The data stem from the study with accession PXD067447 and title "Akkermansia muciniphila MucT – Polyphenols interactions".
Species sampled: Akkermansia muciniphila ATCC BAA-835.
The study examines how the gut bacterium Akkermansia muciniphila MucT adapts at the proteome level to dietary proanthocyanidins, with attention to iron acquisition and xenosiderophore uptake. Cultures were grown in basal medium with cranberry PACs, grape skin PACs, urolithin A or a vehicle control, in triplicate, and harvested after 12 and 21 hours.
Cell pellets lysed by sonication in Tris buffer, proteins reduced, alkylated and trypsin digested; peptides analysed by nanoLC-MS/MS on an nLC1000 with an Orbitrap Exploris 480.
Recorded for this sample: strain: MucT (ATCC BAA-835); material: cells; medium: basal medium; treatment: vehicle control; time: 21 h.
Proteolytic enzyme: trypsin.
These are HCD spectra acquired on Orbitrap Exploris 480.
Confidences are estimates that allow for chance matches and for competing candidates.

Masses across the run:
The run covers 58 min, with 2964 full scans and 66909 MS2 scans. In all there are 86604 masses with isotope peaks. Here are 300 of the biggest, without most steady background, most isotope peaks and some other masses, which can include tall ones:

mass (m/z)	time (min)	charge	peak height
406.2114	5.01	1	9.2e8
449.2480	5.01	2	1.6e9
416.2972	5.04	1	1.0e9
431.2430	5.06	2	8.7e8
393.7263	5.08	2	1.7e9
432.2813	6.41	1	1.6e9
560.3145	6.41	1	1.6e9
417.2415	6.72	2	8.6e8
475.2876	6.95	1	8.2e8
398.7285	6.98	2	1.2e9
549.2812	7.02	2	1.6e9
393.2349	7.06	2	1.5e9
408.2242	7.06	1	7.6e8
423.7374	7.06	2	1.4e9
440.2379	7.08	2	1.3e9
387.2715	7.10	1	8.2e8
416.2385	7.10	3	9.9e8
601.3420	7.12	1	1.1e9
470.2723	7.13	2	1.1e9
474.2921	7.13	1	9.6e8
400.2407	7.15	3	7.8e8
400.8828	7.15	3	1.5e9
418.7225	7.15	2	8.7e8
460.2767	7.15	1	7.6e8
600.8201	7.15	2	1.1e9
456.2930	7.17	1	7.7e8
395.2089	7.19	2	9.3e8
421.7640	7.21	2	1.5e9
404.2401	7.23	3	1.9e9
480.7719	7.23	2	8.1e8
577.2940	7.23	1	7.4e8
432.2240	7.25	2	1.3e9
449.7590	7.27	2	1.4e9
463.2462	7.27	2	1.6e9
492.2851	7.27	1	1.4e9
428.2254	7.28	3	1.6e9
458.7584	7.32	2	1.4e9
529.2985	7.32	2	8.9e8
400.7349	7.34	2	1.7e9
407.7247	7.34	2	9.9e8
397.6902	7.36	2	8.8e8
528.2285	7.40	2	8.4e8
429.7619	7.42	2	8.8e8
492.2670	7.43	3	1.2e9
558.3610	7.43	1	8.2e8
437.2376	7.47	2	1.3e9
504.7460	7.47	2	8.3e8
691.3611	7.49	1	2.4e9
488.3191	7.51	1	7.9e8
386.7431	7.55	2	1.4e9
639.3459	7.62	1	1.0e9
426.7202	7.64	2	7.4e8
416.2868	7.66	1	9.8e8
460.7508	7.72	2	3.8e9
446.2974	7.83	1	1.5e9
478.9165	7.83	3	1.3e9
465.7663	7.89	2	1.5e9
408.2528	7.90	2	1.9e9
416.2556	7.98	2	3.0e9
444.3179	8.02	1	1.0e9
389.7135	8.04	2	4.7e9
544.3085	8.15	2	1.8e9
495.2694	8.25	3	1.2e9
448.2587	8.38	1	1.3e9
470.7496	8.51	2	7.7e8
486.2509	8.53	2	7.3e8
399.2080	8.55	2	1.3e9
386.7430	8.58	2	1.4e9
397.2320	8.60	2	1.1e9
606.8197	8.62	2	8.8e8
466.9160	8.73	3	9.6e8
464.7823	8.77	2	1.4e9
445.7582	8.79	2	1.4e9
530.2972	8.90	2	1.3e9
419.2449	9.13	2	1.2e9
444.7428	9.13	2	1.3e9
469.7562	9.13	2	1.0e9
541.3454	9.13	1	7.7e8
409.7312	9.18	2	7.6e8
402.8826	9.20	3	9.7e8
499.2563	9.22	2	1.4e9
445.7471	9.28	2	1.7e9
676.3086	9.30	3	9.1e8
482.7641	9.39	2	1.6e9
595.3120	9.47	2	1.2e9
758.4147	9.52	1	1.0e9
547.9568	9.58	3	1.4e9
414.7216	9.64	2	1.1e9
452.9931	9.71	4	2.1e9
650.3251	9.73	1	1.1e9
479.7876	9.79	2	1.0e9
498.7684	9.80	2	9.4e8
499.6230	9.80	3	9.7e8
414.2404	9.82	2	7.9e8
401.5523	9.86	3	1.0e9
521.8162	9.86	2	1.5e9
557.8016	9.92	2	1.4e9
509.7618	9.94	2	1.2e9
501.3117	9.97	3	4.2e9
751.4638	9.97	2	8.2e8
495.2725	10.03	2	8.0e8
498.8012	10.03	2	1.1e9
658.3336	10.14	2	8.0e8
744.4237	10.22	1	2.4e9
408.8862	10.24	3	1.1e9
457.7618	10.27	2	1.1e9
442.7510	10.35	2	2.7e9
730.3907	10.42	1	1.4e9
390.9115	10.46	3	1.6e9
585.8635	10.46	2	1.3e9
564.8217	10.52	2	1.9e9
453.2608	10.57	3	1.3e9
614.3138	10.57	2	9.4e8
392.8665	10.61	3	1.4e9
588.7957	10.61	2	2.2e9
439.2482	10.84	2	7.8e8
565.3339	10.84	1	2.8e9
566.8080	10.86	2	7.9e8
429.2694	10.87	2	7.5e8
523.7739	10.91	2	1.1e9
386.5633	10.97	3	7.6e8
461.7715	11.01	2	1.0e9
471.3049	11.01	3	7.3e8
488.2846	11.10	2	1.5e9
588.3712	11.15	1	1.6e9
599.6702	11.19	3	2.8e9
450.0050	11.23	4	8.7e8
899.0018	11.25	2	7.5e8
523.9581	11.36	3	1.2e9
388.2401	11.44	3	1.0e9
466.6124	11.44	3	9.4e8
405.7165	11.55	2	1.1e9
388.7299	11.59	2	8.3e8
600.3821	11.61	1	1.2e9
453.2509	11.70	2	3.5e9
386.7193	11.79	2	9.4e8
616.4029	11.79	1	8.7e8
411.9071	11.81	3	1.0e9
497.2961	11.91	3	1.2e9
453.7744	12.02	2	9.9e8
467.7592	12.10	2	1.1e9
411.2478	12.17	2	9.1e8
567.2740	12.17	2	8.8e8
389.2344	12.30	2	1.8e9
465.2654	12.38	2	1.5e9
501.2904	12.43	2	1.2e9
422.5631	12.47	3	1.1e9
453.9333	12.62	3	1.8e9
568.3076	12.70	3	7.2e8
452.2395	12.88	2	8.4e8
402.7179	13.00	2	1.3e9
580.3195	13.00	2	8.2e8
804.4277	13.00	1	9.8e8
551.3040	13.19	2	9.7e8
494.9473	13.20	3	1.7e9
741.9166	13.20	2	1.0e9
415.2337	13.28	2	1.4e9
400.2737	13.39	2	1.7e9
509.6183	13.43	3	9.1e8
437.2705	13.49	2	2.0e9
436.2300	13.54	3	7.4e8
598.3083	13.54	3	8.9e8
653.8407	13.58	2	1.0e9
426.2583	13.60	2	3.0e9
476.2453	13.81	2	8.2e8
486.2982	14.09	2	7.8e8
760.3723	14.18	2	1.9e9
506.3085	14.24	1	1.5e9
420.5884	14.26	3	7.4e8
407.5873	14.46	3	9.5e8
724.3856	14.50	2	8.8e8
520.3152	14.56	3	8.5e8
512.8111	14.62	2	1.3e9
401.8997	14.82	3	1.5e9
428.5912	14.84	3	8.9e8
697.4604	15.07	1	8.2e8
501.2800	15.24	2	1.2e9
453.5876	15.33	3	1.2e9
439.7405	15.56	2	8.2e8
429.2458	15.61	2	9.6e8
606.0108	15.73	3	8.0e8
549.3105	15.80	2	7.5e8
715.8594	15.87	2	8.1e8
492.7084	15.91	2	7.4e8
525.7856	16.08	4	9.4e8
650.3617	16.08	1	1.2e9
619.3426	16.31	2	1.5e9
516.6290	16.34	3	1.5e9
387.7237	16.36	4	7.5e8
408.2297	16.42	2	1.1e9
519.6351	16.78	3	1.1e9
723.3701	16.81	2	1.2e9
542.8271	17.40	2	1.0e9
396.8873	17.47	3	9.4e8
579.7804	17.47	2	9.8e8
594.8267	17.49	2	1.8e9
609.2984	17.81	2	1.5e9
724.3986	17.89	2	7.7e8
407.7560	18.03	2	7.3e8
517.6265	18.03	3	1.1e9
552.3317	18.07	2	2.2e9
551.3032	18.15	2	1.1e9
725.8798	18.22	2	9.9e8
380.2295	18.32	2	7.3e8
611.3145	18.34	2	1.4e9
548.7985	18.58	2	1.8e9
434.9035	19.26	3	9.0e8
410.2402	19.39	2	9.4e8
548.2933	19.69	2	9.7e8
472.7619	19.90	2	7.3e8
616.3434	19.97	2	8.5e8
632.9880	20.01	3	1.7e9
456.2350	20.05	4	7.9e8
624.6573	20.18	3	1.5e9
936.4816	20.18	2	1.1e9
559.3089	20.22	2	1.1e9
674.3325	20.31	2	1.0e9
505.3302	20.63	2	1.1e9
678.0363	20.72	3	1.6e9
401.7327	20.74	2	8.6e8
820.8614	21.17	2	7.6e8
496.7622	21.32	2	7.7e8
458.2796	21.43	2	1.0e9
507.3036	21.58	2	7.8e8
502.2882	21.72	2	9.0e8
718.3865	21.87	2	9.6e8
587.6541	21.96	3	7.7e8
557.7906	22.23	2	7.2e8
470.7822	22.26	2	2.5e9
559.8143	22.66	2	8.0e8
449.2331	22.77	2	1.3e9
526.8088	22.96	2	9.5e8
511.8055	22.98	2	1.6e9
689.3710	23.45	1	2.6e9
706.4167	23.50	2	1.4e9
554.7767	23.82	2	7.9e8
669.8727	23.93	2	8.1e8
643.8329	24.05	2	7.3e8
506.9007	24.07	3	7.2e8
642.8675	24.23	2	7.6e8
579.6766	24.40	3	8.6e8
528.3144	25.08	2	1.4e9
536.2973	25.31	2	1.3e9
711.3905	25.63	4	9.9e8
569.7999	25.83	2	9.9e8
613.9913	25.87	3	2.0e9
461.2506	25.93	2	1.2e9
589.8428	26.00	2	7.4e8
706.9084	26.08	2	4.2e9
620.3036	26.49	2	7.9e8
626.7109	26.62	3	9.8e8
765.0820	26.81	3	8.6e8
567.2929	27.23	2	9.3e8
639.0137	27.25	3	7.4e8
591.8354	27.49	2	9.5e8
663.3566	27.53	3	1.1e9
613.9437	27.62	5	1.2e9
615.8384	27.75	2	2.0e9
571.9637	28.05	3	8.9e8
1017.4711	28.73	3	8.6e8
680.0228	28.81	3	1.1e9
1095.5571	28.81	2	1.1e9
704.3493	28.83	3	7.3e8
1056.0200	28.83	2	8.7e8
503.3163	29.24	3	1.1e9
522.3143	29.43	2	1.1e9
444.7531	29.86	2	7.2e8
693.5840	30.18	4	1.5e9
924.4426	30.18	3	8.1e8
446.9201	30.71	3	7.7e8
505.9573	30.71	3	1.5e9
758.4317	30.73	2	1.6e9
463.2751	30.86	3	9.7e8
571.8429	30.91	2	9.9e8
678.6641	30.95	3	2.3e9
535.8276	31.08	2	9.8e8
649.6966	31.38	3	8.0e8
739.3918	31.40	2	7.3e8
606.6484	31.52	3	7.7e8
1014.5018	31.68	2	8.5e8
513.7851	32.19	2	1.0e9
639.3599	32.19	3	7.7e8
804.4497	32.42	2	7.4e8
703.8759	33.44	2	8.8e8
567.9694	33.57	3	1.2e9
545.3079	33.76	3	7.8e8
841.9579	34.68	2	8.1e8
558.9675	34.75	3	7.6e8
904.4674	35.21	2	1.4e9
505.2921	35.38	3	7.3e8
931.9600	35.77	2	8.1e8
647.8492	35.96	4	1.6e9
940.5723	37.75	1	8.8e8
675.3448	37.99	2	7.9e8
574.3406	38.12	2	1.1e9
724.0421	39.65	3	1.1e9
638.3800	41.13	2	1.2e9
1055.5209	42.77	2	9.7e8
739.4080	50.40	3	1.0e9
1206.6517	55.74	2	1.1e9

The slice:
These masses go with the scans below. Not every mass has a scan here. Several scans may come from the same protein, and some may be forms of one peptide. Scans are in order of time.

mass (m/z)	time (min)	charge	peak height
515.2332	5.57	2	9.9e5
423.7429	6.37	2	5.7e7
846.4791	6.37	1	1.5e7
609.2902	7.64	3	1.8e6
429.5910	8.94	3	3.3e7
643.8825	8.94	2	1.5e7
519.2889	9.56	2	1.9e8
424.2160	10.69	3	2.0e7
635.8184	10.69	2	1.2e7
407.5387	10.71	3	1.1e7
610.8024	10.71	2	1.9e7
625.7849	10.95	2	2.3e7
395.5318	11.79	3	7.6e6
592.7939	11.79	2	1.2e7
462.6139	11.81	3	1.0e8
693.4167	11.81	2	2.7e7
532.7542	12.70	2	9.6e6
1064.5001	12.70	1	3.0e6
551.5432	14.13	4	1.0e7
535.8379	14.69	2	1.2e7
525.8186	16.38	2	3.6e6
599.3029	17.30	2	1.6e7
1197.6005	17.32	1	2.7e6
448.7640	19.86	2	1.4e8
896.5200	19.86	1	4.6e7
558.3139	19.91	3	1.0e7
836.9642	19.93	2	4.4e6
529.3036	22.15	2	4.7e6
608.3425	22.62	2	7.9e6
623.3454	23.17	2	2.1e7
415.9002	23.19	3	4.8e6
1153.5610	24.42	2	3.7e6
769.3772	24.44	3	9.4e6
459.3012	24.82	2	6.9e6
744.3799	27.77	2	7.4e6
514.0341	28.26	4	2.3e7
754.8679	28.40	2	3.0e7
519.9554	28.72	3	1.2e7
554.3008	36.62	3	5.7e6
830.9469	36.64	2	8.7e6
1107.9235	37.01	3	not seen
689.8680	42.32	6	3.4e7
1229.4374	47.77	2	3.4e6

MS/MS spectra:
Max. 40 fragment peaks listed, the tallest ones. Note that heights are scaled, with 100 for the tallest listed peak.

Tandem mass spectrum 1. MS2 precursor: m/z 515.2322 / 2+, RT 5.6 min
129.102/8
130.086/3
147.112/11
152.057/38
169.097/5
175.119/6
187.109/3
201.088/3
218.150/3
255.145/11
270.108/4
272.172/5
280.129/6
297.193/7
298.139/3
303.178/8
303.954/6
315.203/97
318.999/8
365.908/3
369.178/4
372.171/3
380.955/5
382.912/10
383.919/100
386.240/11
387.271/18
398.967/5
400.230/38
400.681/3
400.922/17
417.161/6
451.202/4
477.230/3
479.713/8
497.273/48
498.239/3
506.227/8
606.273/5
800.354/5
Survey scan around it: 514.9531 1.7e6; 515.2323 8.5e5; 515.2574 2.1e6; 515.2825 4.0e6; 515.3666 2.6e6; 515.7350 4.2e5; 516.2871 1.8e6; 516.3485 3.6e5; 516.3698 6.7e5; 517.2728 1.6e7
Match: AGTGHEEGSGK
Confidence: fairly high, 90%
Not ruled out: none found
Fragment assignments: 129.102 y1-H2O, 130.086 y1-NH3, 147.112 y1, 187.109 y2-NH3, 372.171 y7^2+, 400.681 y8^2+, 451.202 y9^2+, 477.230 y5, 479.713 y10^2+, 506.227 parent-H2O^2+, 606.273 y6, 800.354 y8

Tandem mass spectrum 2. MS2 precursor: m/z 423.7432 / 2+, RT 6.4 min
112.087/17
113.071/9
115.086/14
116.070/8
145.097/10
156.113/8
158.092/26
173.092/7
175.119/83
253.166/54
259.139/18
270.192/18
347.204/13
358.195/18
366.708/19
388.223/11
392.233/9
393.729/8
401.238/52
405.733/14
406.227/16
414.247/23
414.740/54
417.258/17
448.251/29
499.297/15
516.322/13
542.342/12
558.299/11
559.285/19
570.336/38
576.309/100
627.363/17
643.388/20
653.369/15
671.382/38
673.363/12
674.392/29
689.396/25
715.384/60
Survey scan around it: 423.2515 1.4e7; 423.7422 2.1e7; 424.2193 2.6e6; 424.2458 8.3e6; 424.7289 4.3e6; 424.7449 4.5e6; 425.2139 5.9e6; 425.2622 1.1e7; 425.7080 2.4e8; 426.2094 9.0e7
Match: ATGTVGGKR
Confidence: high, 99%
Not ruled out: none found
Fragment assignments: 112.087 imm. R-NH3, 145.097 a2, 158.092 y1-NH3, 173.092 b2, 175.119 y1, 388.223 y8^2+, 414.740 parent-H2O^2+, 417.258 y4, 499.297 y5-NH3, 516.322 y5, 674.392 y7

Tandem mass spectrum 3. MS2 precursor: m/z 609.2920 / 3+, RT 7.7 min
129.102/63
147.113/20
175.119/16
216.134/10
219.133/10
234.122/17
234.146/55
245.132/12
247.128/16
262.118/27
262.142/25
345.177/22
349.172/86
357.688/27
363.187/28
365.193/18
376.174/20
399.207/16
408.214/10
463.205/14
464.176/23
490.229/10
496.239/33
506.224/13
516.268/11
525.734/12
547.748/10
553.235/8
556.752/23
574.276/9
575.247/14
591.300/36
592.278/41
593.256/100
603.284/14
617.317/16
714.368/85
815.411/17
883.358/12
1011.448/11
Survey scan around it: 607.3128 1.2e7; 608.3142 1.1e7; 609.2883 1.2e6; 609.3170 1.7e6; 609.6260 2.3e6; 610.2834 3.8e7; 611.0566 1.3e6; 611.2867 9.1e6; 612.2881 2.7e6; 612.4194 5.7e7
Match: AGTGHEEGSGKTPTGHFR
Confidence: fairly high, 90%
Not ruled out: none found
Fragment assignments: 175.119 y1, 349.172 y6-NH3^2+, 357.688 y6^2+, 399.207 y7-H2O^2+, 408.214 y7^2+, 506.224 b11^2+, 516.268 y4, 547.748 b12-H2O^2+, 553.235 b6, 556.752 b12^2+, 603.284 parent-H2O^3+, 617.317 y5, 714.368 y6, 815.411 y7, 883.358 b10, 1011.448 b11

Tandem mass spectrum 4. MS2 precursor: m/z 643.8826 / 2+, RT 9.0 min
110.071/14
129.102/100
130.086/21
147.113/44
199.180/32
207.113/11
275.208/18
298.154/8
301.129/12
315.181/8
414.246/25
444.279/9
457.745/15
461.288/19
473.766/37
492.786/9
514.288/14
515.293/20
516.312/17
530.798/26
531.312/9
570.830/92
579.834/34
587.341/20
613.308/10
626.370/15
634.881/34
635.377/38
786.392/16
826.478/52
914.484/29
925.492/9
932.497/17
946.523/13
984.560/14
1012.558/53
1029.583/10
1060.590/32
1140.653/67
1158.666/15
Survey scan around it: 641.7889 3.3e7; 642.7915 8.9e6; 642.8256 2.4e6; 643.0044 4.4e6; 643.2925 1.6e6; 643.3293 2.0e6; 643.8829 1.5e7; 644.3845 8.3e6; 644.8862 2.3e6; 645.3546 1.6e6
Match: LLKERGEWKK
Confidence: high, 99%
Not ruled out: none found
Fragment assignments: 129.102 y1-H2O, 130.086 y1-NH3, 147.113 y1, 199.180 a2, 275.208 y2, 315.181 WK internal, 414.246 KER internal, 457.745 y7-H2O^2+, 461.288 y3, 530.798 y8^2+, 570.830 b9^2+, 587.341 y9^2+, 634.881 parent-H2O^2+, 635.377 parent-H2O^2+ iso1, 826.478 b7, 914.484 y7-H2O, 932.497 y7, 984.560 a8, 1012.558 b8, 1060.590 y8, 1140.653 b9

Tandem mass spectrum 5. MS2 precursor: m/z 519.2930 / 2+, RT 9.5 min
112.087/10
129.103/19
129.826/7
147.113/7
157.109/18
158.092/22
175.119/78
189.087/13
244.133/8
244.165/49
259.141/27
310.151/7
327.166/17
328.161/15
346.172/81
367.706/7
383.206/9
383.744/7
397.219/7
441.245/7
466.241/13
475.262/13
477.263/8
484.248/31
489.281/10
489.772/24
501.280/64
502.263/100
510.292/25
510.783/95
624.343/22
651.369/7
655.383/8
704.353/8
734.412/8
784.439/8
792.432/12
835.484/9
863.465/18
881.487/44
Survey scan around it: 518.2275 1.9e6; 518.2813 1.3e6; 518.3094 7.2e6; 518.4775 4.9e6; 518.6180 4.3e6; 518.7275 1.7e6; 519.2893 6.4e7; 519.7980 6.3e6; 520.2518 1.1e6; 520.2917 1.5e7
Match: RPEQLPAAR
Confidence: fairly high, 90%
Not ruled out: none found
Fragment assignments: 112.087 imm. R-NH3, 157.109 y1-H2O, 158.092 y1-NH3, 175.119 y1, 383.206 b3, 397.219 y4-NH3, 441.245 y8^2+, 510.292 parent-H2O^2+, 510.783 parent-NH3^2+, 624.343 b5, 655.383 y6, 784.439 y7, 792.432 b7, 863.465 b8, 881.487 y8

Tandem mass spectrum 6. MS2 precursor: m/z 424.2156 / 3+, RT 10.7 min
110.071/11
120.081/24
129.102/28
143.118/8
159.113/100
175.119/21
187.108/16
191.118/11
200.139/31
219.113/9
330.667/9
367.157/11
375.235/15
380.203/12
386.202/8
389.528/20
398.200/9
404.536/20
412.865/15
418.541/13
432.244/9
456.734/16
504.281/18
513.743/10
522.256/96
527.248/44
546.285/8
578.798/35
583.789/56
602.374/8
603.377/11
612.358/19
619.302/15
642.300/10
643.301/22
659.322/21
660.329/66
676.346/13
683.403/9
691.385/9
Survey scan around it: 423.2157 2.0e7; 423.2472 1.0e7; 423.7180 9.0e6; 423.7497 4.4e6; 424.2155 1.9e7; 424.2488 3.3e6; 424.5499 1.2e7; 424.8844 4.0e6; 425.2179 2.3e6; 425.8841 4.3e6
Match: NLMRHDELSR
Confidence: high, 99%
Not ruled out: none found
Fragment assignments: 110.071 imm. H, 175.119 y1, 200.139 a2, 375.235 y3, 386.202 y9^3+, 418.541 parent-NH3^3+, 456.734 y7^2+, 504.281 y4, 513.743 y8-NH3^2+, 522.256 y8^2+, 578.798 y9^2+, 619.302 y5

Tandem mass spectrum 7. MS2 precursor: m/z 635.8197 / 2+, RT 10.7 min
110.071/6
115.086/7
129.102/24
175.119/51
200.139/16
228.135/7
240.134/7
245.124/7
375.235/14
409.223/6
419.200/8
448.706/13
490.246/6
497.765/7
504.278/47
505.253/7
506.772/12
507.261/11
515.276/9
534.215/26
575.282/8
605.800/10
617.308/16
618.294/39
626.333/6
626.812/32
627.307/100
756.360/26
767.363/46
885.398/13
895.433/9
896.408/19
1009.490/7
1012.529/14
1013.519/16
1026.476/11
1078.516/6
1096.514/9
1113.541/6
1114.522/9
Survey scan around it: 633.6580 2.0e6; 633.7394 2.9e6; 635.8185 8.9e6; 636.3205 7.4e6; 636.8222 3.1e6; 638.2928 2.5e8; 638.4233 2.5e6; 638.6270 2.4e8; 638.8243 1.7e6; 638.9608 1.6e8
The same neutral mass as scan 6, in a different charge state and at about the same time. Shared peaks include scan 6's y1, y3 and y4.
Match: NLMRHDELSR
Confidence: high, 99%
Not ruled out: none found
Fragment assignments: 110.071 imm. H, 175.119 y1, 200.139 a2, 228.135 b2, 245.124 y2-NH3, 375.235 y3, 448.706 b7^2+, 504.278 y4, 505.253 b8^2+, 515.276 b4, 626.812 parent-H2O^2+, 627.307 parent-NH3^2+, 756.360 y6, 767.363 b6, 895.433 y7-NH3, 896.408 b7, 1009.490 b8, 1026.476 y8-NH3, 1078.516 b9-H2O, 1096.514 b9

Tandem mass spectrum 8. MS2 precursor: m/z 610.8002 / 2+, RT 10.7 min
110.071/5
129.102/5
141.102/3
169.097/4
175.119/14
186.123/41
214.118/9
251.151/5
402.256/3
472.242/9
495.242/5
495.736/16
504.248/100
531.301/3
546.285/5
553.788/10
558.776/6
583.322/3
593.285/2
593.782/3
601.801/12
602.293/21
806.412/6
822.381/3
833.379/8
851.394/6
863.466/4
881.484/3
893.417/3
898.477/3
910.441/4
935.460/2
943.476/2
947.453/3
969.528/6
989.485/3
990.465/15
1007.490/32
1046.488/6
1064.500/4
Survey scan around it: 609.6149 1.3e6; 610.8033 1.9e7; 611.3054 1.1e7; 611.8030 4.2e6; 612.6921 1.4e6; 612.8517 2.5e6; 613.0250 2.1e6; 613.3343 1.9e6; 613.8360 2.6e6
Match: NVPSYEEARR
Confidence: fairly high, 90%
Not ruled out: none found
Fragment assignments: 175.119 y1, 186.123 a2, 214.118 b2, 402.256 y3, 495.242 y8-H2O^2+, 495.736 y8-NH3^2+, 504.248 y8^2+, 531.301 y4, 553.788 y9^2+, 601.801 parent-H2O^2+, 602.293 parent-NH3^2+, 893.417 y7-NH3, 910.441 y7, 989.485 y8-H2O, 990.465 y8-NH3, 1007.490 y8, 1046.488 b9

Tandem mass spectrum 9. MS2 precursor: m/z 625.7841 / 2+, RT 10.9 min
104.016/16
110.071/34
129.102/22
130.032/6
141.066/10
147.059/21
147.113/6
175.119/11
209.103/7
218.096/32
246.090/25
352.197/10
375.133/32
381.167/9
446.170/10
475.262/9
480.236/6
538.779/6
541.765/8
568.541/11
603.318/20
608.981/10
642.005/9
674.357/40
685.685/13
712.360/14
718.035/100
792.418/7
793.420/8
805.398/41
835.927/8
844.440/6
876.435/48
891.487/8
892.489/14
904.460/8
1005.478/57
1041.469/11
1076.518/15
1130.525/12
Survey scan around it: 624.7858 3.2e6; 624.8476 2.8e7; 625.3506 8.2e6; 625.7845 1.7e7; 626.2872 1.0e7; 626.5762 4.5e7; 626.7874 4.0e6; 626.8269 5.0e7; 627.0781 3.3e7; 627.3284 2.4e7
Match: C[Propionamide]AEAMAQQATR
Confidence: fairly high, 90%
Not ruled out: none found
Fragment assignments: 147.059 a1, 175.119 y1, 218.096 a2, 246.090 b2, 375.133 b3, 446.170 b4, 475.262 y4, 603.318 y5, 674.357 y6, 805.398 y7, 876.435 y8, 1005.478 y9, 1076.518 y10

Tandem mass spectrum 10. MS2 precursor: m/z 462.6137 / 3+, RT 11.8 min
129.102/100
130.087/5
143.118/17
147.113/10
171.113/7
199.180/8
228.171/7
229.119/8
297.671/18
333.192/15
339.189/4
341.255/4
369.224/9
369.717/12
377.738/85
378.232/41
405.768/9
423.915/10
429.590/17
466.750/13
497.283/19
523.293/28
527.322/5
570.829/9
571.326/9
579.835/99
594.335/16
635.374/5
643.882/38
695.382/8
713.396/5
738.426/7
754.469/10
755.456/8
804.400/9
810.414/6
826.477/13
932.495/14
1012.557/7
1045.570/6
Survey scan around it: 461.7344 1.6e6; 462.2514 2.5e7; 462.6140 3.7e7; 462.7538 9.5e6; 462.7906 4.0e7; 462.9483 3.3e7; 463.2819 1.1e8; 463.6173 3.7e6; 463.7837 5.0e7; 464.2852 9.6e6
Match: VKLLKERGEWK
Confidence: high, 99%
Not ruled out: none found
Fragment assignments: 129.102 y1-H2O, 130.087 y1-NH3, 147.113 y1, 228.171 b2, 333.192 y2, 341.255 b3, 429.590 y10^3+, 466.750 y7^2+, 523.293 y8^2+, 527.322 b9^2+, 570.829 y9-H2O^2+, 571.326 y9-NH3^2+, 579.835 y9^2+, 635.374 y10-NH3^2+, 643.882 y10^2+, 804.400 y6, 932.495 y7, 1045.570 y8
Likely co-fragmented peptide: LDTPPAGPR/2 at m/z 462.25, with 229.119 b2, 497.283 y5, 594.335 y6, 695.382 y7, 810.414 y8

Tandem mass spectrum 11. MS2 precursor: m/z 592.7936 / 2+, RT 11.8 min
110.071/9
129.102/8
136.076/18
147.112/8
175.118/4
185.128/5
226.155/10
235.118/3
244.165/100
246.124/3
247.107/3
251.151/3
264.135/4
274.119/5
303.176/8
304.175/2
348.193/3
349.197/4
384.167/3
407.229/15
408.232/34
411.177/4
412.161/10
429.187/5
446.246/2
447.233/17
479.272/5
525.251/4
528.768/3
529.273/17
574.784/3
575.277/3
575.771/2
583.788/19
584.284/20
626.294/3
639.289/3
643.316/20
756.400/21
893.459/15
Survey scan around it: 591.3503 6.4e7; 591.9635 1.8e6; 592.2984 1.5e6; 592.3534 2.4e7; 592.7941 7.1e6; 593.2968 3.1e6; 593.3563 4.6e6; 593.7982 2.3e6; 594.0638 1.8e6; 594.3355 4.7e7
Match: QYHLNPEQR
Confidence: high, 99%
Not ruled out: none found
Fragment assignments: 110.071 imm. H, 136.076 imm. Y, 175.118 y1, 251.151 HL internal, 264.135 a2, 274.119 b2-H2O, 303.176 y2, 411.177 b3-H2O, 412.161 b3-NH3, 429.187 b3, 447.233 y7^2+, 525.251 b4-NH3, 528.768 y8^2+, 529.273 y4, 583.788 parent-H2O^2+, 584.284 parent-NH3^2+, 626.294 y5-NH3, 639.289 b5-NH3, 643.316 y5, 756.400 y6, 893.459 y7

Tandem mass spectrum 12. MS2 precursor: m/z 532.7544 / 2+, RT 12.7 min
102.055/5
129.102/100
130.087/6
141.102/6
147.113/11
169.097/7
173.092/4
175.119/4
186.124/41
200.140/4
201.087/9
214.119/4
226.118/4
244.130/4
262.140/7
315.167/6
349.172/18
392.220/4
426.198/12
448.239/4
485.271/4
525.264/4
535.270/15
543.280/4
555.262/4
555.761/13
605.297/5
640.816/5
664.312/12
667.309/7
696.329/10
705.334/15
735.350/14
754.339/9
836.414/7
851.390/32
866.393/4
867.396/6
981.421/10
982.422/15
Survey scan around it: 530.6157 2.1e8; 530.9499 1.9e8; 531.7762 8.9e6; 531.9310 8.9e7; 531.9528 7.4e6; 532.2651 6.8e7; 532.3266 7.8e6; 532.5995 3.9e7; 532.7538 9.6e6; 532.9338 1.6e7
Against scan 8, the neutral mass is about 156.09 Da lighter. Recurring here: scan 8's b2 and y1. Moved by the same mass, divided by the ion's charge: scan 8's y7 to 754.339 (y6 here), y8 to 851.390 (y7 here), y8^2+ to 426.198 (y7^2+ here).
Match: NVPSYEEAR
Confidence: high, 99%
Not ruled out: none found
Fragment assignments: 102.055 imm. E, 175.119 y1, 186.124 a2, 214.119 b2, 426.198 y7^2+, 667.309 y5, 754.339 y6, 851.390 y7
Likely co-fragmented peptide: GKEAVKDMAESVSDK/3 at m/z 531.93, with 147.113 y1, 262.140 y2, 315.167 b3, 349.172 y3, 448.239 y4, 485.271 b5, 535.270 y5, 664.312 y6, 735.350 y7, 866.393 y8, 981.421 y9

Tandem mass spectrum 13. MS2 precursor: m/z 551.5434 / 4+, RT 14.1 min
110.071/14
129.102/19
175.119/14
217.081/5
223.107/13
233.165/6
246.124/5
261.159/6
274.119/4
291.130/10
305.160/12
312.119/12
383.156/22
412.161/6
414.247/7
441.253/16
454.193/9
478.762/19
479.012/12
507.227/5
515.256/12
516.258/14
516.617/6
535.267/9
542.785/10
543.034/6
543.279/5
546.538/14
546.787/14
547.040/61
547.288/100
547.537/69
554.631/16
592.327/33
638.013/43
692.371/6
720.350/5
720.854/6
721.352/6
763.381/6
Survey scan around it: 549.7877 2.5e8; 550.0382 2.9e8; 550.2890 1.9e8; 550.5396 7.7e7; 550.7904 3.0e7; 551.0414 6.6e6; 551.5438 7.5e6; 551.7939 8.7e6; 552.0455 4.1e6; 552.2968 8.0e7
Match: QYHLNPEQRRPEQLPAAR
Confidence: fairly high, 90%
Not ruled out: none found
Fragment assignments: 110.071 imm. H, 175.119 y1, 274.119 b2-H2O, 412.161 b3-NH3, 414.247 y4, 478.762 y16^4+, 479.012 y16^4+ iso1, 516.617 y13^3+, 547.040 parent-H2O^4+, 547.288 parent-NH3^4+, 547.537 parent-NH3^4+ iso1, 554.631 y14^3+, 592.327 y15^3+, 638.013 y16^3+, 692.371 y17^3+

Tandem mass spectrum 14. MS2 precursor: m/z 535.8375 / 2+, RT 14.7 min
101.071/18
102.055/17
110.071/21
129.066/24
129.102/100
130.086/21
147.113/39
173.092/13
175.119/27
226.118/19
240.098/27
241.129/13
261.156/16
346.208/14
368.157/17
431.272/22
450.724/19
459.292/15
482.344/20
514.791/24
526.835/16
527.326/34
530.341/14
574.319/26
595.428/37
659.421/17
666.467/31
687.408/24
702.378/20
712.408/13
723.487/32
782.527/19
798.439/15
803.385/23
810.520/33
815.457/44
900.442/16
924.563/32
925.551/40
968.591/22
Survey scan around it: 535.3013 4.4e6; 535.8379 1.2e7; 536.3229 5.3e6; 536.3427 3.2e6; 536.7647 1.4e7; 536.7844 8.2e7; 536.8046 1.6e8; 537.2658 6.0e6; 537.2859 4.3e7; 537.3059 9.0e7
Match: RVILLAGSNK
Confidence: high, 99%
Not ruled out: none found
Fragment assignments: 129.102 y1-H2O, 130.086 y1-NH3, 147.113 y1, 261.156 y2, 482.344 b4, 526.835 parent-H2O^2+, 527.326 parent-NH3^2+, 595.428 b5, 666.467 b6, 723.487 b7, 782.527 a8, 810.520 b8, 924.563 b9
Likely co-fragmented peptide: EQQLDLAQK/2 at m/z 536.78, with 346.208 y3, 459.292 y4, 574.319 y5, 687.408 y6, 815.457 y7

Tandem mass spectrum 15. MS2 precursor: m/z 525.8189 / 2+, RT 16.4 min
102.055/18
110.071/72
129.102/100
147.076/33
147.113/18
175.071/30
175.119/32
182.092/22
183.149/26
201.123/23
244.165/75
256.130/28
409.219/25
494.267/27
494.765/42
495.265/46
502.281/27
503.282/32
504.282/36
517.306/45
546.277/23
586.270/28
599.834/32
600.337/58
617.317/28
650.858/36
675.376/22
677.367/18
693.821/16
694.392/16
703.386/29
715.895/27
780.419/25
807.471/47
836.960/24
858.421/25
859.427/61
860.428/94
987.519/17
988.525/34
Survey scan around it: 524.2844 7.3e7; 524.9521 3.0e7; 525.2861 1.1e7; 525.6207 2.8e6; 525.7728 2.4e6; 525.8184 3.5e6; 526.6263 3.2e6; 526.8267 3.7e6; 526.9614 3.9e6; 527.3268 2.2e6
Match: no confident match

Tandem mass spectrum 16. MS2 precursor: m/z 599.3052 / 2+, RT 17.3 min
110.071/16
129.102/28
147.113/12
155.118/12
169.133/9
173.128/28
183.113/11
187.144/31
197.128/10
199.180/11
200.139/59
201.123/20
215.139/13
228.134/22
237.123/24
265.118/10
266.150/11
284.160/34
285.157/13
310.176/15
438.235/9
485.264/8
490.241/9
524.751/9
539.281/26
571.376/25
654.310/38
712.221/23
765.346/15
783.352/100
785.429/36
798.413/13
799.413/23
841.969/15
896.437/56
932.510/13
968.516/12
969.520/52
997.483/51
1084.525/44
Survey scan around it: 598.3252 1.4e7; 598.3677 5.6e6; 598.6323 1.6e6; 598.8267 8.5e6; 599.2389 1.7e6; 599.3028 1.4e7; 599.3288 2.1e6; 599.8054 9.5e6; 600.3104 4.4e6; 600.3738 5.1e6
Match: LSTLEDTQYK
Confidence: high, 99%
Not ruled out: none found
Fragment assignments: 129.102 y1-H2O, 147.113 y1, 173.128 a2, 183.113 b2-H2O, 187.144 TL-CO internal, 197.128 TL-H2O internal, 201.123 b2, 215.139 TL internal, 284.160 b3-H2O, 310.176 y2, 438.235 y3, 490.241 y8-H2O^2+, 539.281 y4, 654.310 y5, 765.346 y6-H2O, 783.352 y6, 896.437 y7, 997.483 y8, 1084.525 y9

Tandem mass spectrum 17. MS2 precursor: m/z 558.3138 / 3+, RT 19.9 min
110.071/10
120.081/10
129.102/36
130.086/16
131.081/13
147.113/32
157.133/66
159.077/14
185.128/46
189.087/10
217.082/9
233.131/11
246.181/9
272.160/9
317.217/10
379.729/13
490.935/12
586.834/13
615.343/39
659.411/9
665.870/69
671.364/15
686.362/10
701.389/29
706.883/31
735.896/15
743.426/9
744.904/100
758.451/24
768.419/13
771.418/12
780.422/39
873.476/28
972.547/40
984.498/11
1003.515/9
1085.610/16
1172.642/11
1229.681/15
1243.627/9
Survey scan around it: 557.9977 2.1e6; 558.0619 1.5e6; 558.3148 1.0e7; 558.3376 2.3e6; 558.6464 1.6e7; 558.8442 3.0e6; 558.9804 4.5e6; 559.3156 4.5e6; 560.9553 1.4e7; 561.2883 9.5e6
Match: LASATGSIVDGRVEAVK
Confidence: high, 99%
Not ruled out: none found
Fragment assignments: 129.102 y1-H2O, 130.086 y1-NH3, 131.081 AS-CO internal, 147.113 y1, 157.133 a2, 159.077 AS internal, 185.128 b2, 246.181 y2, 272.160 b3, 317.217 y3, 379.729 y7^2+, 586.834 y11^2+, 615.343 y12^2+, 665.870 y13^2+, 701.389 b8, 735.896 y15-H2O^2+, 744.904 y15^2+, 758.451 y7, 771.418 y16-H2O^2+, 780.422 y16^2+, 873.476 y8, 972.547 y9, 1229.681 y12

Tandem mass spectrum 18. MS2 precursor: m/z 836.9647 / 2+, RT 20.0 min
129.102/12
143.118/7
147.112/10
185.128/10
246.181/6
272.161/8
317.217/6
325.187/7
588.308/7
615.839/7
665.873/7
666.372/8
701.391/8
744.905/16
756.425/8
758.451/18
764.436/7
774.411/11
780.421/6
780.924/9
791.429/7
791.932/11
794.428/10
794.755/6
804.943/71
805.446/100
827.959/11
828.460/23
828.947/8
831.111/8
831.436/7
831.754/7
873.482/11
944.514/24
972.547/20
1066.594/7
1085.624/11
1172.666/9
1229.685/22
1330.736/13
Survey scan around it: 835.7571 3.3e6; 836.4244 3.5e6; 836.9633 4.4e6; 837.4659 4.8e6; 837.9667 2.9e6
Same neutral mass as scan 17, at another charge and at about the same time. Recurring here: that scan's y3, y7, y8, y9, y12, y13^2+, y15^2+ and y16^2+.
Match: LASATGSIVDGRVEAVK
Confidence: high, 99%
Not ruled out: none found
Fragment assignments: 129.102 y1-H2O, 147.112 y1, 185.128 b2, 246.181 y2, 272.161 b3, 317.217 y3, 325.187 b4-H2O, 588.308 b7, 665.873 y13^2+, 666.372 y13^2+ iso1, 701.391 b8, 744.905 y15^2+, 758.451 y7, 780.421 y16^2+, 780.924 y16^2+ iso1, 827.959 parent-H2O^2+, 828.460 parent-NH3^2+, 873.482 y8, 972.547 y9, 1085.624 y10, 1172.666 y11, 1229.685 y12, 1330.736 y13

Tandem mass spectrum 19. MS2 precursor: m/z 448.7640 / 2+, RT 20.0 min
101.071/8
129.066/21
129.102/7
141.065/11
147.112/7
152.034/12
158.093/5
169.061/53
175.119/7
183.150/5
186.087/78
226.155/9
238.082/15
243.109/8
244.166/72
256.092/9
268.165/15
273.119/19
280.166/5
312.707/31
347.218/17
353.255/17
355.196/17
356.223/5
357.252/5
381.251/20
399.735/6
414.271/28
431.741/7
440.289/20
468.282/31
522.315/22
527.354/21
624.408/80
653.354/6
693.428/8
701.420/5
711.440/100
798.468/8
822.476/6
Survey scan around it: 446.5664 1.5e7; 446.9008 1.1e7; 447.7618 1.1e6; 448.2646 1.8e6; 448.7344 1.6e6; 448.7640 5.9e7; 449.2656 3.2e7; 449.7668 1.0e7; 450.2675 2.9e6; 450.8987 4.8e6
Match: GQSPLGLPK
Confidence: high, 99%
Not ruled out: none found
Fragment assignments: 101.071 imm. Q, 129.102 y1-H2O, 147.112 y1, 158.093 a2, 169.061 b2-NH3, 186.087 b2, 226.155 y2-H2O, 244.166 y2, 256.092 b3-NH3, 268.165 PLG internal, 273.119 b3, 312.707 y6^2+, 347.218 y7-H2O^2+, 355.196 SPLG internal, 356.223 y7^2+, 357.252 y3, 381.251 PLGL internal, 414.271 y4, 527.354 y5, 624.408 y6, 693.428 y7-H2O, 711.440 y7, 822.476 y8-NH3

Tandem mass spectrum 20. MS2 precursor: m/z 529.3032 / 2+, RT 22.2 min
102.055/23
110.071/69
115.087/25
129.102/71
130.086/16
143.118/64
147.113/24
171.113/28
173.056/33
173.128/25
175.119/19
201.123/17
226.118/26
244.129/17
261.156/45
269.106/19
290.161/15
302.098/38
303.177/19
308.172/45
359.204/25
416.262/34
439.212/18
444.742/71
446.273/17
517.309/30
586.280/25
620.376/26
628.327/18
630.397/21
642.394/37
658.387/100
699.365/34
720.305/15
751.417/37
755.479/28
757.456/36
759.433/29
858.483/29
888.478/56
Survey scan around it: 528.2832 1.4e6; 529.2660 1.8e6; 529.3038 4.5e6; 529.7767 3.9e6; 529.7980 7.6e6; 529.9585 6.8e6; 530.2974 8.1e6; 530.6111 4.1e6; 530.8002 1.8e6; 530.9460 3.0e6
Match: TVTVTNPLGR
Confidence: very low, 15%
Not ruled out: KVEDVAGALR [very low, 5%]
Different peptides fit this precursor.
Fragment assignments (best match): 173.128 a2, 175.119 y1, 201.123 b2
Likely co-fragmented peptide: AADTSHHIIGLIPSR/3 at m/z 529.96, with 359.204 y3, 642.394 y6, 720.305 b7, 755.479 y7

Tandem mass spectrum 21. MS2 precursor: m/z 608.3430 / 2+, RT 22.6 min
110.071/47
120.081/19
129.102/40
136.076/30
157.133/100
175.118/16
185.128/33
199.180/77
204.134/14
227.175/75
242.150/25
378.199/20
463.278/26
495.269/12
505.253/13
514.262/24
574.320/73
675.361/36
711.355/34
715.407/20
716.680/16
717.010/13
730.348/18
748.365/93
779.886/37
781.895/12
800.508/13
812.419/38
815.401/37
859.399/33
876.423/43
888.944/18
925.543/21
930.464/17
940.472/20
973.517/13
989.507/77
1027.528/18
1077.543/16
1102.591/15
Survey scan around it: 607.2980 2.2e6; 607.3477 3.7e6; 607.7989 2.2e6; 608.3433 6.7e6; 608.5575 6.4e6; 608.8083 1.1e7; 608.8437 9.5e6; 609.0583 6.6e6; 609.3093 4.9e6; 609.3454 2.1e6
Match: ILLQC[Propionamide]PVSSGK
Confidence: fairly high, 90%
Not ruled out: none found
Fragment assignments: 129.102 y1-H2O, 199.180 a2, 204.134 y2, 227.175 b2, 242.150 LQ internal, 378.199 y4, 574.320 y6, 730.348 y7-H2O, 748.365 y7, 859.399 y8-NH3, 876.423 y8, 989.507 y9, 1102.591 y10

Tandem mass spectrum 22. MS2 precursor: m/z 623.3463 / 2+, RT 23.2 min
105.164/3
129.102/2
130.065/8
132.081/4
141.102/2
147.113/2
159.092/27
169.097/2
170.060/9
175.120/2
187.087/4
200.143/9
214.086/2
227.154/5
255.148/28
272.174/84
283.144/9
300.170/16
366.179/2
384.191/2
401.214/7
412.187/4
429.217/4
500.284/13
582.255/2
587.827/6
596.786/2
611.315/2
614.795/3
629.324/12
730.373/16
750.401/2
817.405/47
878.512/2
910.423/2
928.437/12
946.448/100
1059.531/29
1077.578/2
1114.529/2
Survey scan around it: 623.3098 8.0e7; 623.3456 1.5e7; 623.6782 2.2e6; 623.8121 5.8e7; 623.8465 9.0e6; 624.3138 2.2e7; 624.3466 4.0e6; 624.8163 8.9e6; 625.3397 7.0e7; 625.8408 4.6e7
Match: APAQKVEDFLK
Confidence: fairly high, 90%
Not ruled out: none found
Fragment assignments: 129.102 y1-H2O, 141.102 a2, 147.113 y1, 169.097 b2, 587.827 y10^2+, 750.401 y6
Likely co-fragmented peptide: WLESTEVEPR/2 at m/z 623.31, with 175.120 y1, 300.170 b2, 401.214 y3, 500.284 y4, 629.324 y5, 730.373 y6, 817.405 y7, 946.448 y8, 1059.531 y9

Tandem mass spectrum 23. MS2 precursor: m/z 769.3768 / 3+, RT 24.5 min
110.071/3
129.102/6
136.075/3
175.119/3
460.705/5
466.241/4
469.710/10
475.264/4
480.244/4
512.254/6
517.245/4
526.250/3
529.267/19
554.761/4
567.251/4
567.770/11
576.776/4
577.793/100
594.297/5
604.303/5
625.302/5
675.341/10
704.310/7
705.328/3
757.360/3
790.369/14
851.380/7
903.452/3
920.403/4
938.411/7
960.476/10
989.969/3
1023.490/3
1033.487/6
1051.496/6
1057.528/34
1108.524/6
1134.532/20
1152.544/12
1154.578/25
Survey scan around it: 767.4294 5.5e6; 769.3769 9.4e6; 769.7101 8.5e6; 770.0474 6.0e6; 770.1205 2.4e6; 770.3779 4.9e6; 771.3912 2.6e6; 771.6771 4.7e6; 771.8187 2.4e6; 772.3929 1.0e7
Match: GTAEAHHFSITPPGIDAESVNR
Confidence: high, 99%
Not ruled out: none found
Fragment assignments: 110.071 imm. H, 175.119 y1, 460.705 b9-H2O^2+, 469.710 b9^2+, 475.264 y4, 480.244 PPGID internal, 517.245 b10-H2O^2+, 526.250 b10^2+, 529.267 y10^2+, 567.251 b6, 567.770 b11-H2O^2+, 576.776 b11^2+, 577.793 y11^2+, 604.303 y5, 625.302 b12^2+, 675.341 y6, 704.310 b7, 790.369 y7, 851.380 b8, 903.452 y8, 920.403 b9-H2O, 938.411 b9, 960.476 y9, 1033.487 b10-H2O, 1051.496 b10, 1057.528 y10, 1134.532 b11-H2O, 1152.544 b11, 1154.578 y11

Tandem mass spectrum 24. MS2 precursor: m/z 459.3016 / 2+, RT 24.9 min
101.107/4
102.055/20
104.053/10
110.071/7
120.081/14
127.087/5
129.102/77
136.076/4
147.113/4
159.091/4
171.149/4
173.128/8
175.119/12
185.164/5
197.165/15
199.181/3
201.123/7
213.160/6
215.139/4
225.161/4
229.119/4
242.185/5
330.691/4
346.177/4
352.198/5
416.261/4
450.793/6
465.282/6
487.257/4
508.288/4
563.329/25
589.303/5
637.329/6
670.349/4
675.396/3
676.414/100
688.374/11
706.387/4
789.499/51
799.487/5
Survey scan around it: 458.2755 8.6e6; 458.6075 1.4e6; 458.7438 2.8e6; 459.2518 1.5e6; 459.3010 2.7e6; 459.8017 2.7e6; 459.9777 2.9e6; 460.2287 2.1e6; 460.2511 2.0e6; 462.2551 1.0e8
Match: KILFQLR
Confidence: high, 99%
Not ruled out: none found
Fragment assignments: 101.107 a1, 120.081 imm. F, 175.119 y1, 225.161 b2-NH3, 242.185 b2, 416.261 y3, 563.329 y4, 676.414 y5, 789.499 y6

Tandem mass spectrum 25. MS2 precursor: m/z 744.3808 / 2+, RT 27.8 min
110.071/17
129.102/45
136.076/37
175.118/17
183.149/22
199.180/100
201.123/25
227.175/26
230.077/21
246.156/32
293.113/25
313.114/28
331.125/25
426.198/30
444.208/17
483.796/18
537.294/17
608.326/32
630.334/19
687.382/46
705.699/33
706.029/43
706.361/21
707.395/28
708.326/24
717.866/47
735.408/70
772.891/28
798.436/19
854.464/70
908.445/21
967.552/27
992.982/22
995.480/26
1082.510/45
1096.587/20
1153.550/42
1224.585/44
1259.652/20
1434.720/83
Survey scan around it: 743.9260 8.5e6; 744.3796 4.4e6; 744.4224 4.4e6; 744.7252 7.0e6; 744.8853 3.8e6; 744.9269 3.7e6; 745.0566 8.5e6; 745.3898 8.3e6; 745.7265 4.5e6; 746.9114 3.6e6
Match: EVYEIFVAHGAPR
Confidence: fairly high, 90%
Not ruled out: none found
Fragment assignments: 110.071 imm. H, 136.076 imm. Y, 175.118 y1, 201.123 a2, 537.294 y5, 608.326 y6, 630.334 y11^2+, 707.395 y7, 854.464 y8, 967.552 y9, 1096.587 y10, 1259.652 y11
Likely co-fragmented peptide: LINDTIQPLAASSSLSSHYSK/3 at m/z 744.72, with 227.175 b2, 708.326 y6, 798.436 b7, 908.445 y8, 995.480 y9, 1082.510 y10, 1153.550 y11, 1224.585 y12, 1434.720 y14

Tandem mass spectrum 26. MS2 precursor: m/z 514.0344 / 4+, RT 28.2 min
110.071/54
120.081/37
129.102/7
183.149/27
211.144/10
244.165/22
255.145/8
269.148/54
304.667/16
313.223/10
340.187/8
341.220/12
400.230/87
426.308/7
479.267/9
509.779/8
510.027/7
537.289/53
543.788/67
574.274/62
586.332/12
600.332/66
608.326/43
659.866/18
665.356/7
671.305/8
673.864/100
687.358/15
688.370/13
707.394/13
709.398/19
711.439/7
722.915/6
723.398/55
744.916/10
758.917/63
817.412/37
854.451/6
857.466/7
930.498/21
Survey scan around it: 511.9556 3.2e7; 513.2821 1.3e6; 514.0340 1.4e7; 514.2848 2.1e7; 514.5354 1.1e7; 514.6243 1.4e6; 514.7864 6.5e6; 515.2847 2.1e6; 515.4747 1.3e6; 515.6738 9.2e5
Compared with scan 25, the neutral mass is about 565.36 Da heavier. The peaks in common include that scan's y5, y6 and y7.
Match: RGPVREVYEIFVAHGAPR
Confidence: fairly high, 90%
Not ruled out: none found
Fragment assignments: 110.071 imm. H, 120.081 imm. F, 255.145 y2-NH3, 269.148 y5^2+, 304.667 y6^2+, 400.230 y4, 479.267 b8^2+, 509.779 parent-NH3^4+, 510.027 parent-NH3^4+ iso1, 537.289 y5, 543.788 b9^2+, 600.332 b10^2+, 608.326 y6, 665.356 b11-NH3^2+, 673.864 b11^2+, 707.394 y7, 723.398 b12^2+, 758.917 b13^2+

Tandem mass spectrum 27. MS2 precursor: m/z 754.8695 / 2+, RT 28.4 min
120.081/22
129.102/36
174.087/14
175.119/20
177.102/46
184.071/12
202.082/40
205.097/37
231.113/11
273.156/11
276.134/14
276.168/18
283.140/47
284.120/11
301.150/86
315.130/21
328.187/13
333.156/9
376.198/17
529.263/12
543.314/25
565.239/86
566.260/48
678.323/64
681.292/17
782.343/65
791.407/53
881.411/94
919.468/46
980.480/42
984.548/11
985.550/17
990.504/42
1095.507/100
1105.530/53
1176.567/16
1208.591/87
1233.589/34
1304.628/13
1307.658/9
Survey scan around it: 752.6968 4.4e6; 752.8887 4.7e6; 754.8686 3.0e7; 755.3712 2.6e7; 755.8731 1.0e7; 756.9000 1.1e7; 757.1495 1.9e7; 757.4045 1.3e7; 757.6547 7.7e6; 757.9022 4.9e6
Match: GFAGADAQLIGCETR
Confidence: fairly high, 90%
Not ruled out: none found
Fragment assignments: 120.081 imm. F, 175.119 y1, 177.102 a2, 205.097 b2, 276.134 b3, 276.168 y2, 315.130 DAQ internal, 333.156 b4, 565.239 y5, 678.323 y6, 791.407 y7, 919.468 y8, 990.504 y9, 1105.530 y10, 1176.567 y11, 1233.589 y12, 1304.628 y13

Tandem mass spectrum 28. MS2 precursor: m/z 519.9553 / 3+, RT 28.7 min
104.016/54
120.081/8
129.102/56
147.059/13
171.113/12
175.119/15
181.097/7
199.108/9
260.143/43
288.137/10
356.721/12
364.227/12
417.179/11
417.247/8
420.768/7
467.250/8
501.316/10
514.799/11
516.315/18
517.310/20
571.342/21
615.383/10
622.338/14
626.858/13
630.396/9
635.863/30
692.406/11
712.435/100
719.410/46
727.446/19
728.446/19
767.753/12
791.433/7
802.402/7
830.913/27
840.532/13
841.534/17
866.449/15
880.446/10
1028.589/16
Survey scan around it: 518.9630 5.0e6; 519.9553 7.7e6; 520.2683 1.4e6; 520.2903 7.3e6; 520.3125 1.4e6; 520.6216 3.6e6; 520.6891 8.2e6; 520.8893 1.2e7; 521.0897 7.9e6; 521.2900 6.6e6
Match: C[Propionamide]LELGMKPVVLER
Confidence: fairly high, 90%
Not ruled out: none found
Fragment assignments: 147.059 a1, 171.113 LG internal, 175.119 y1, 260.143 a2, 288.137 b2, 356.721 y6^2+, 417.179 b3, 417.247 y3, 420.768 y7^2+, 514.799 y9^2+, 516.315 y4, 571.342 y10^2+, 615.383 y5, 626.858 y11-H2O^2+, 635.863 y11^2+, 692.406 y12^2+, 712.435 y6, 840.532 y7, 1028.589 y9

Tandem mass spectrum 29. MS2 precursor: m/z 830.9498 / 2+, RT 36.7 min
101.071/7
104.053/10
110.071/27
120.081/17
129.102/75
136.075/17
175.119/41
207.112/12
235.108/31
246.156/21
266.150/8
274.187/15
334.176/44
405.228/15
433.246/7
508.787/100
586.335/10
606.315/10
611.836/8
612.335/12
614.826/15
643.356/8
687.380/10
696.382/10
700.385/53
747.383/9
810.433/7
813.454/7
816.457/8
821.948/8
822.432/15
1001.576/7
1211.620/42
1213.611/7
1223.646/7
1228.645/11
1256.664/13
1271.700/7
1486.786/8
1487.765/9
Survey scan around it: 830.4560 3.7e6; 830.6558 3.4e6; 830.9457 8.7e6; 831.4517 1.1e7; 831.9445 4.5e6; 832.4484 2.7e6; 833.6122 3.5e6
Match: SFVVPDLRAAAEVMR
Confidence: high, 98%
Not ruled out: none found
Fragment assignments: 104.053 imm. M, 120.081 imm. F, 175.119 y1, 207.112 a2, 235.108 b2, 334.176 b3, 405.228 y3, 433.246 b4, 508.787 y9^2+, 606.315 y11-NH3^2+, 614.826 y11^2+, 747.383 y7, 821.948 parent-H2O^2+, 822.432 parent-NH3^2+, 1211.620 y11-NH3, 1228.645 y11, 1256.664 b12, 1486.786 b14

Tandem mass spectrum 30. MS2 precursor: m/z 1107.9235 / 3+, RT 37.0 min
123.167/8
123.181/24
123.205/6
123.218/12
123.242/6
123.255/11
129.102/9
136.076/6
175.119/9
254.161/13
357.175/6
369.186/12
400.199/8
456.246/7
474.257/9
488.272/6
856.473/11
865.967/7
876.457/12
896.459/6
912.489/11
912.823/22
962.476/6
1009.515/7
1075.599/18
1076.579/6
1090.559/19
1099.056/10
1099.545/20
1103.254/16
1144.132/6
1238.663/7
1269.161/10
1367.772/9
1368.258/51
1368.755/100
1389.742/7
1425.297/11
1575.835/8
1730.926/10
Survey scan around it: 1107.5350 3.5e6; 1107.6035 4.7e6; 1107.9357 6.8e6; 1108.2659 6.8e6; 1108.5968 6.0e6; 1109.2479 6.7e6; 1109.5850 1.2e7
Match: VSSSLLPTSYHPGIVSHPLHELLPEGIVWR isolated at M+1
Confidence: low, 60%
Not ruled out: none found
Fragment assignments: 136.076 imm. Y, 175.119 y1, 456.246 b5-H2O, 474.257 b5, 856.473 y7

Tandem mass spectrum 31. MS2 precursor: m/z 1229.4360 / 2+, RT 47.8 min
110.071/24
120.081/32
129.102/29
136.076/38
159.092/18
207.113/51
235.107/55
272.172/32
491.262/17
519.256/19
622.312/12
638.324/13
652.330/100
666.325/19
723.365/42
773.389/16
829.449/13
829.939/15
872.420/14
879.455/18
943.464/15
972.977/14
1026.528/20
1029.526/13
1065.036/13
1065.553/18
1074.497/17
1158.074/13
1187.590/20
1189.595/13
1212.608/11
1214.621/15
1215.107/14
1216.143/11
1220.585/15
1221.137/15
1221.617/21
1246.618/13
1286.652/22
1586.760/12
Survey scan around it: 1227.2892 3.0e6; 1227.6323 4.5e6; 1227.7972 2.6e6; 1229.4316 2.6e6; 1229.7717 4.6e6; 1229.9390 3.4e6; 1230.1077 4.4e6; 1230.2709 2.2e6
Match: unidentified

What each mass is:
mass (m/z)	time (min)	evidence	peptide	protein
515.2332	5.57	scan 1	AGTGHEEGSGK	ErfK/YbiS/YcfS/YnhG family protein (B2UM70)
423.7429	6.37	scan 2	ATGTVGGKR	Small basic protein (B2UMD7)
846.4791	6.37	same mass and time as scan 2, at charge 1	ATGTVGGKR	Small basic protein (B2UMD7)
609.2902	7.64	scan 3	AGTGHEEGSGKTPTGHFR	ErfK/YbiS/YcfS/YnhG family protein (B2UM70)
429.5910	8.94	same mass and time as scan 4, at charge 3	LLKERGEWKK	Small basic protein (B2UMD7)
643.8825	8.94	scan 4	LLKERGEWKK	Small basic protein (B2UMD7)
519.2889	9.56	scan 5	RPEQLPAAR	FAD dependent oxidoreductase (B2ULR7)
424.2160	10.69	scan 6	NLMRHDELSR	Uncharacterized protein (B2UR12)
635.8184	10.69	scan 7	NLMRHDELSR	Uncharacterized protein (B2UR12)
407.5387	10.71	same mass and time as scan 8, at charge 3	NVPSYEEARR	Uncharacterized protein (B2UR12)
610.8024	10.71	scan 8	NVPSYEEARR	Uncharacterized protein (B2UR12)
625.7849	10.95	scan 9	C[Propionamide]AEAMAQQATR	FAD dependent oxidoreductase (B2ULR7)
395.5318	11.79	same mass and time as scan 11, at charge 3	QYHLNPEQR	FAD dependent oxidoreductase (B2ULR7)
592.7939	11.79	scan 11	QYHLNPEQR	FAD dependent oxidoreductase (B2ULR7)
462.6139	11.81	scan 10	VKLLKERGEWK	Small basic protein (B2UMD7)
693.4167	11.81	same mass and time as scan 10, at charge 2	VKLLKERGEWK	Small basic protein (B2UMD7)
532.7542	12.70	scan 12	NVPSYEEAR	Uncharacterized protein (B2UR12)
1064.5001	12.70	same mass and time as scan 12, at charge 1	NVPSYEEAR	Uncharacterized protein (B2UR12)
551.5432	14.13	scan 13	QYHLNPEQRRPEQLPAAR	FAD dependent oxidoreductase (B2ULR7)
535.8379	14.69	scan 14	RVILLAGSNK	LUD domain-containing protein (B2URM7)
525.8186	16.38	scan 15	unknown	-
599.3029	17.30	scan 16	LSTLEDTQYK	Uncharacterized protein (B2UR12)
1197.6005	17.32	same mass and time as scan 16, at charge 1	LSTLEDTQYK	Uncharacterized protein (B2UR12)
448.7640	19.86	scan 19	GQSPLGLPK	Small basic protein (B2UMD7)
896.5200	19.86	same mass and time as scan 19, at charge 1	GQSPLGLPK	Small basic protein (B2UMD7)
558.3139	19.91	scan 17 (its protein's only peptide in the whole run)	LASATGSIVDGRVEAVK	Uncharacterized protein (B2UL42) (rests on one peptide)
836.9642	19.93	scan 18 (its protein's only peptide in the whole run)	LASATGSIVDGRVEAVK	Uncharacterized protein (B2UL42) (rests on one peptide)
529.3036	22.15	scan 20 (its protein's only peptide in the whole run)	TVTVTNPLGR (only a guess)	Glycosyl hydrolase family 88 (B2UQG1), if the peptide is right (rests on one peptide)
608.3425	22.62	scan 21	ILLQC[Propionamide]PVSSGK	ErfK/YbiS/YcfS/YnhG family protein (B2UM70)
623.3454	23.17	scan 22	APAQKVEDFLK	FAD dependent oxidoreductase (B2ULR7)
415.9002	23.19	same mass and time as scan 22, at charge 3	APAQKVEDFLK	FAD dependent oxidoreductase (B2ULR7)
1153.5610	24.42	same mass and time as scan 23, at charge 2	GTAEAHHFSITPPGIDAESVNR	Uncharacterized protein (B2UR12)
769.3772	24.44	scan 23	GTAEAHHFSITPPGIDAESVNR	Uncharacterized protein (B2UR12)
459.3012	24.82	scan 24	KILFQLR	FAD dependent oxidoreductase (B2ULR7)
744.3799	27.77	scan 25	EVYEIFVAHGAPR	FAD dependent oxidoreductase (B2ULR7)
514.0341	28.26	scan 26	RGPVREVYEIFVAHGAPR	FAD dependent oxidoreductase (B2ULR7)
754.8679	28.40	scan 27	GFAGADAQLIGCETR	FAD dependent oxidoreductase (B2ULR7)
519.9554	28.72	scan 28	C[Propionamide]LELGMKPVVLER	FAD dependent oxidoreductase (B2ULR7)
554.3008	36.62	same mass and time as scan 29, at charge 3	SFVVPDLRAAAEVMR	LUD domain-containing protein (B2URM7)
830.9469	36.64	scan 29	SFVVPDLRAAAEVMR	LUD domain-containing protein (B2URM7)
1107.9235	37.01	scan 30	VSSSLLPTSYHPGIVSHPLHELLPEGIVWR isolated at M+1 (uncertain)	FAD dependent oxidoreductase (B2ULR7), if the peptide is right
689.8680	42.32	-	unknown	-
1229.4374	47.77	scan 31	unknown	-

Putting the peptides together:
- Scans 1, 3 and 21: 3 peptides of ErfK/YbiS/YcfS/YnhG family protein (Amuc_1696, B2UM70). These scans cover residues 23-51 of its 156 residues.
- Scans 2, 4, 10 and 19: 4 peptides of Small basic protein (Amuc_0243, B2UMD7). These scans cover residues 9-17 and 26-46 of its 51 residues.
- Scans 5, 9, 11, 13, 22, 24, 25, 26, 27 and 28: 10 peptides of FAD dependent oxidoreductase (Amuc_0116, B2ULR7). These scans cover residues 55-61, 106-118, 166-183, 294-311, 405-415, 461-475 and 520-530 of its 530 residues. Scan 30 may belong here too.
- Scans 6, 7, 8, 12, 16 and 23: 5 peptides of Uncharacterized protein (Amuc_1071, B2UR12). These scans cover residues 125-156, 162-171 and 263-272 of its 327 residues.
- Scans 14 and 29: 2 peptides of LUD domain-containing protein (Amuc_1287, B2URM7). These scans cover residues 21-35 and 129-138 of its 210 residues.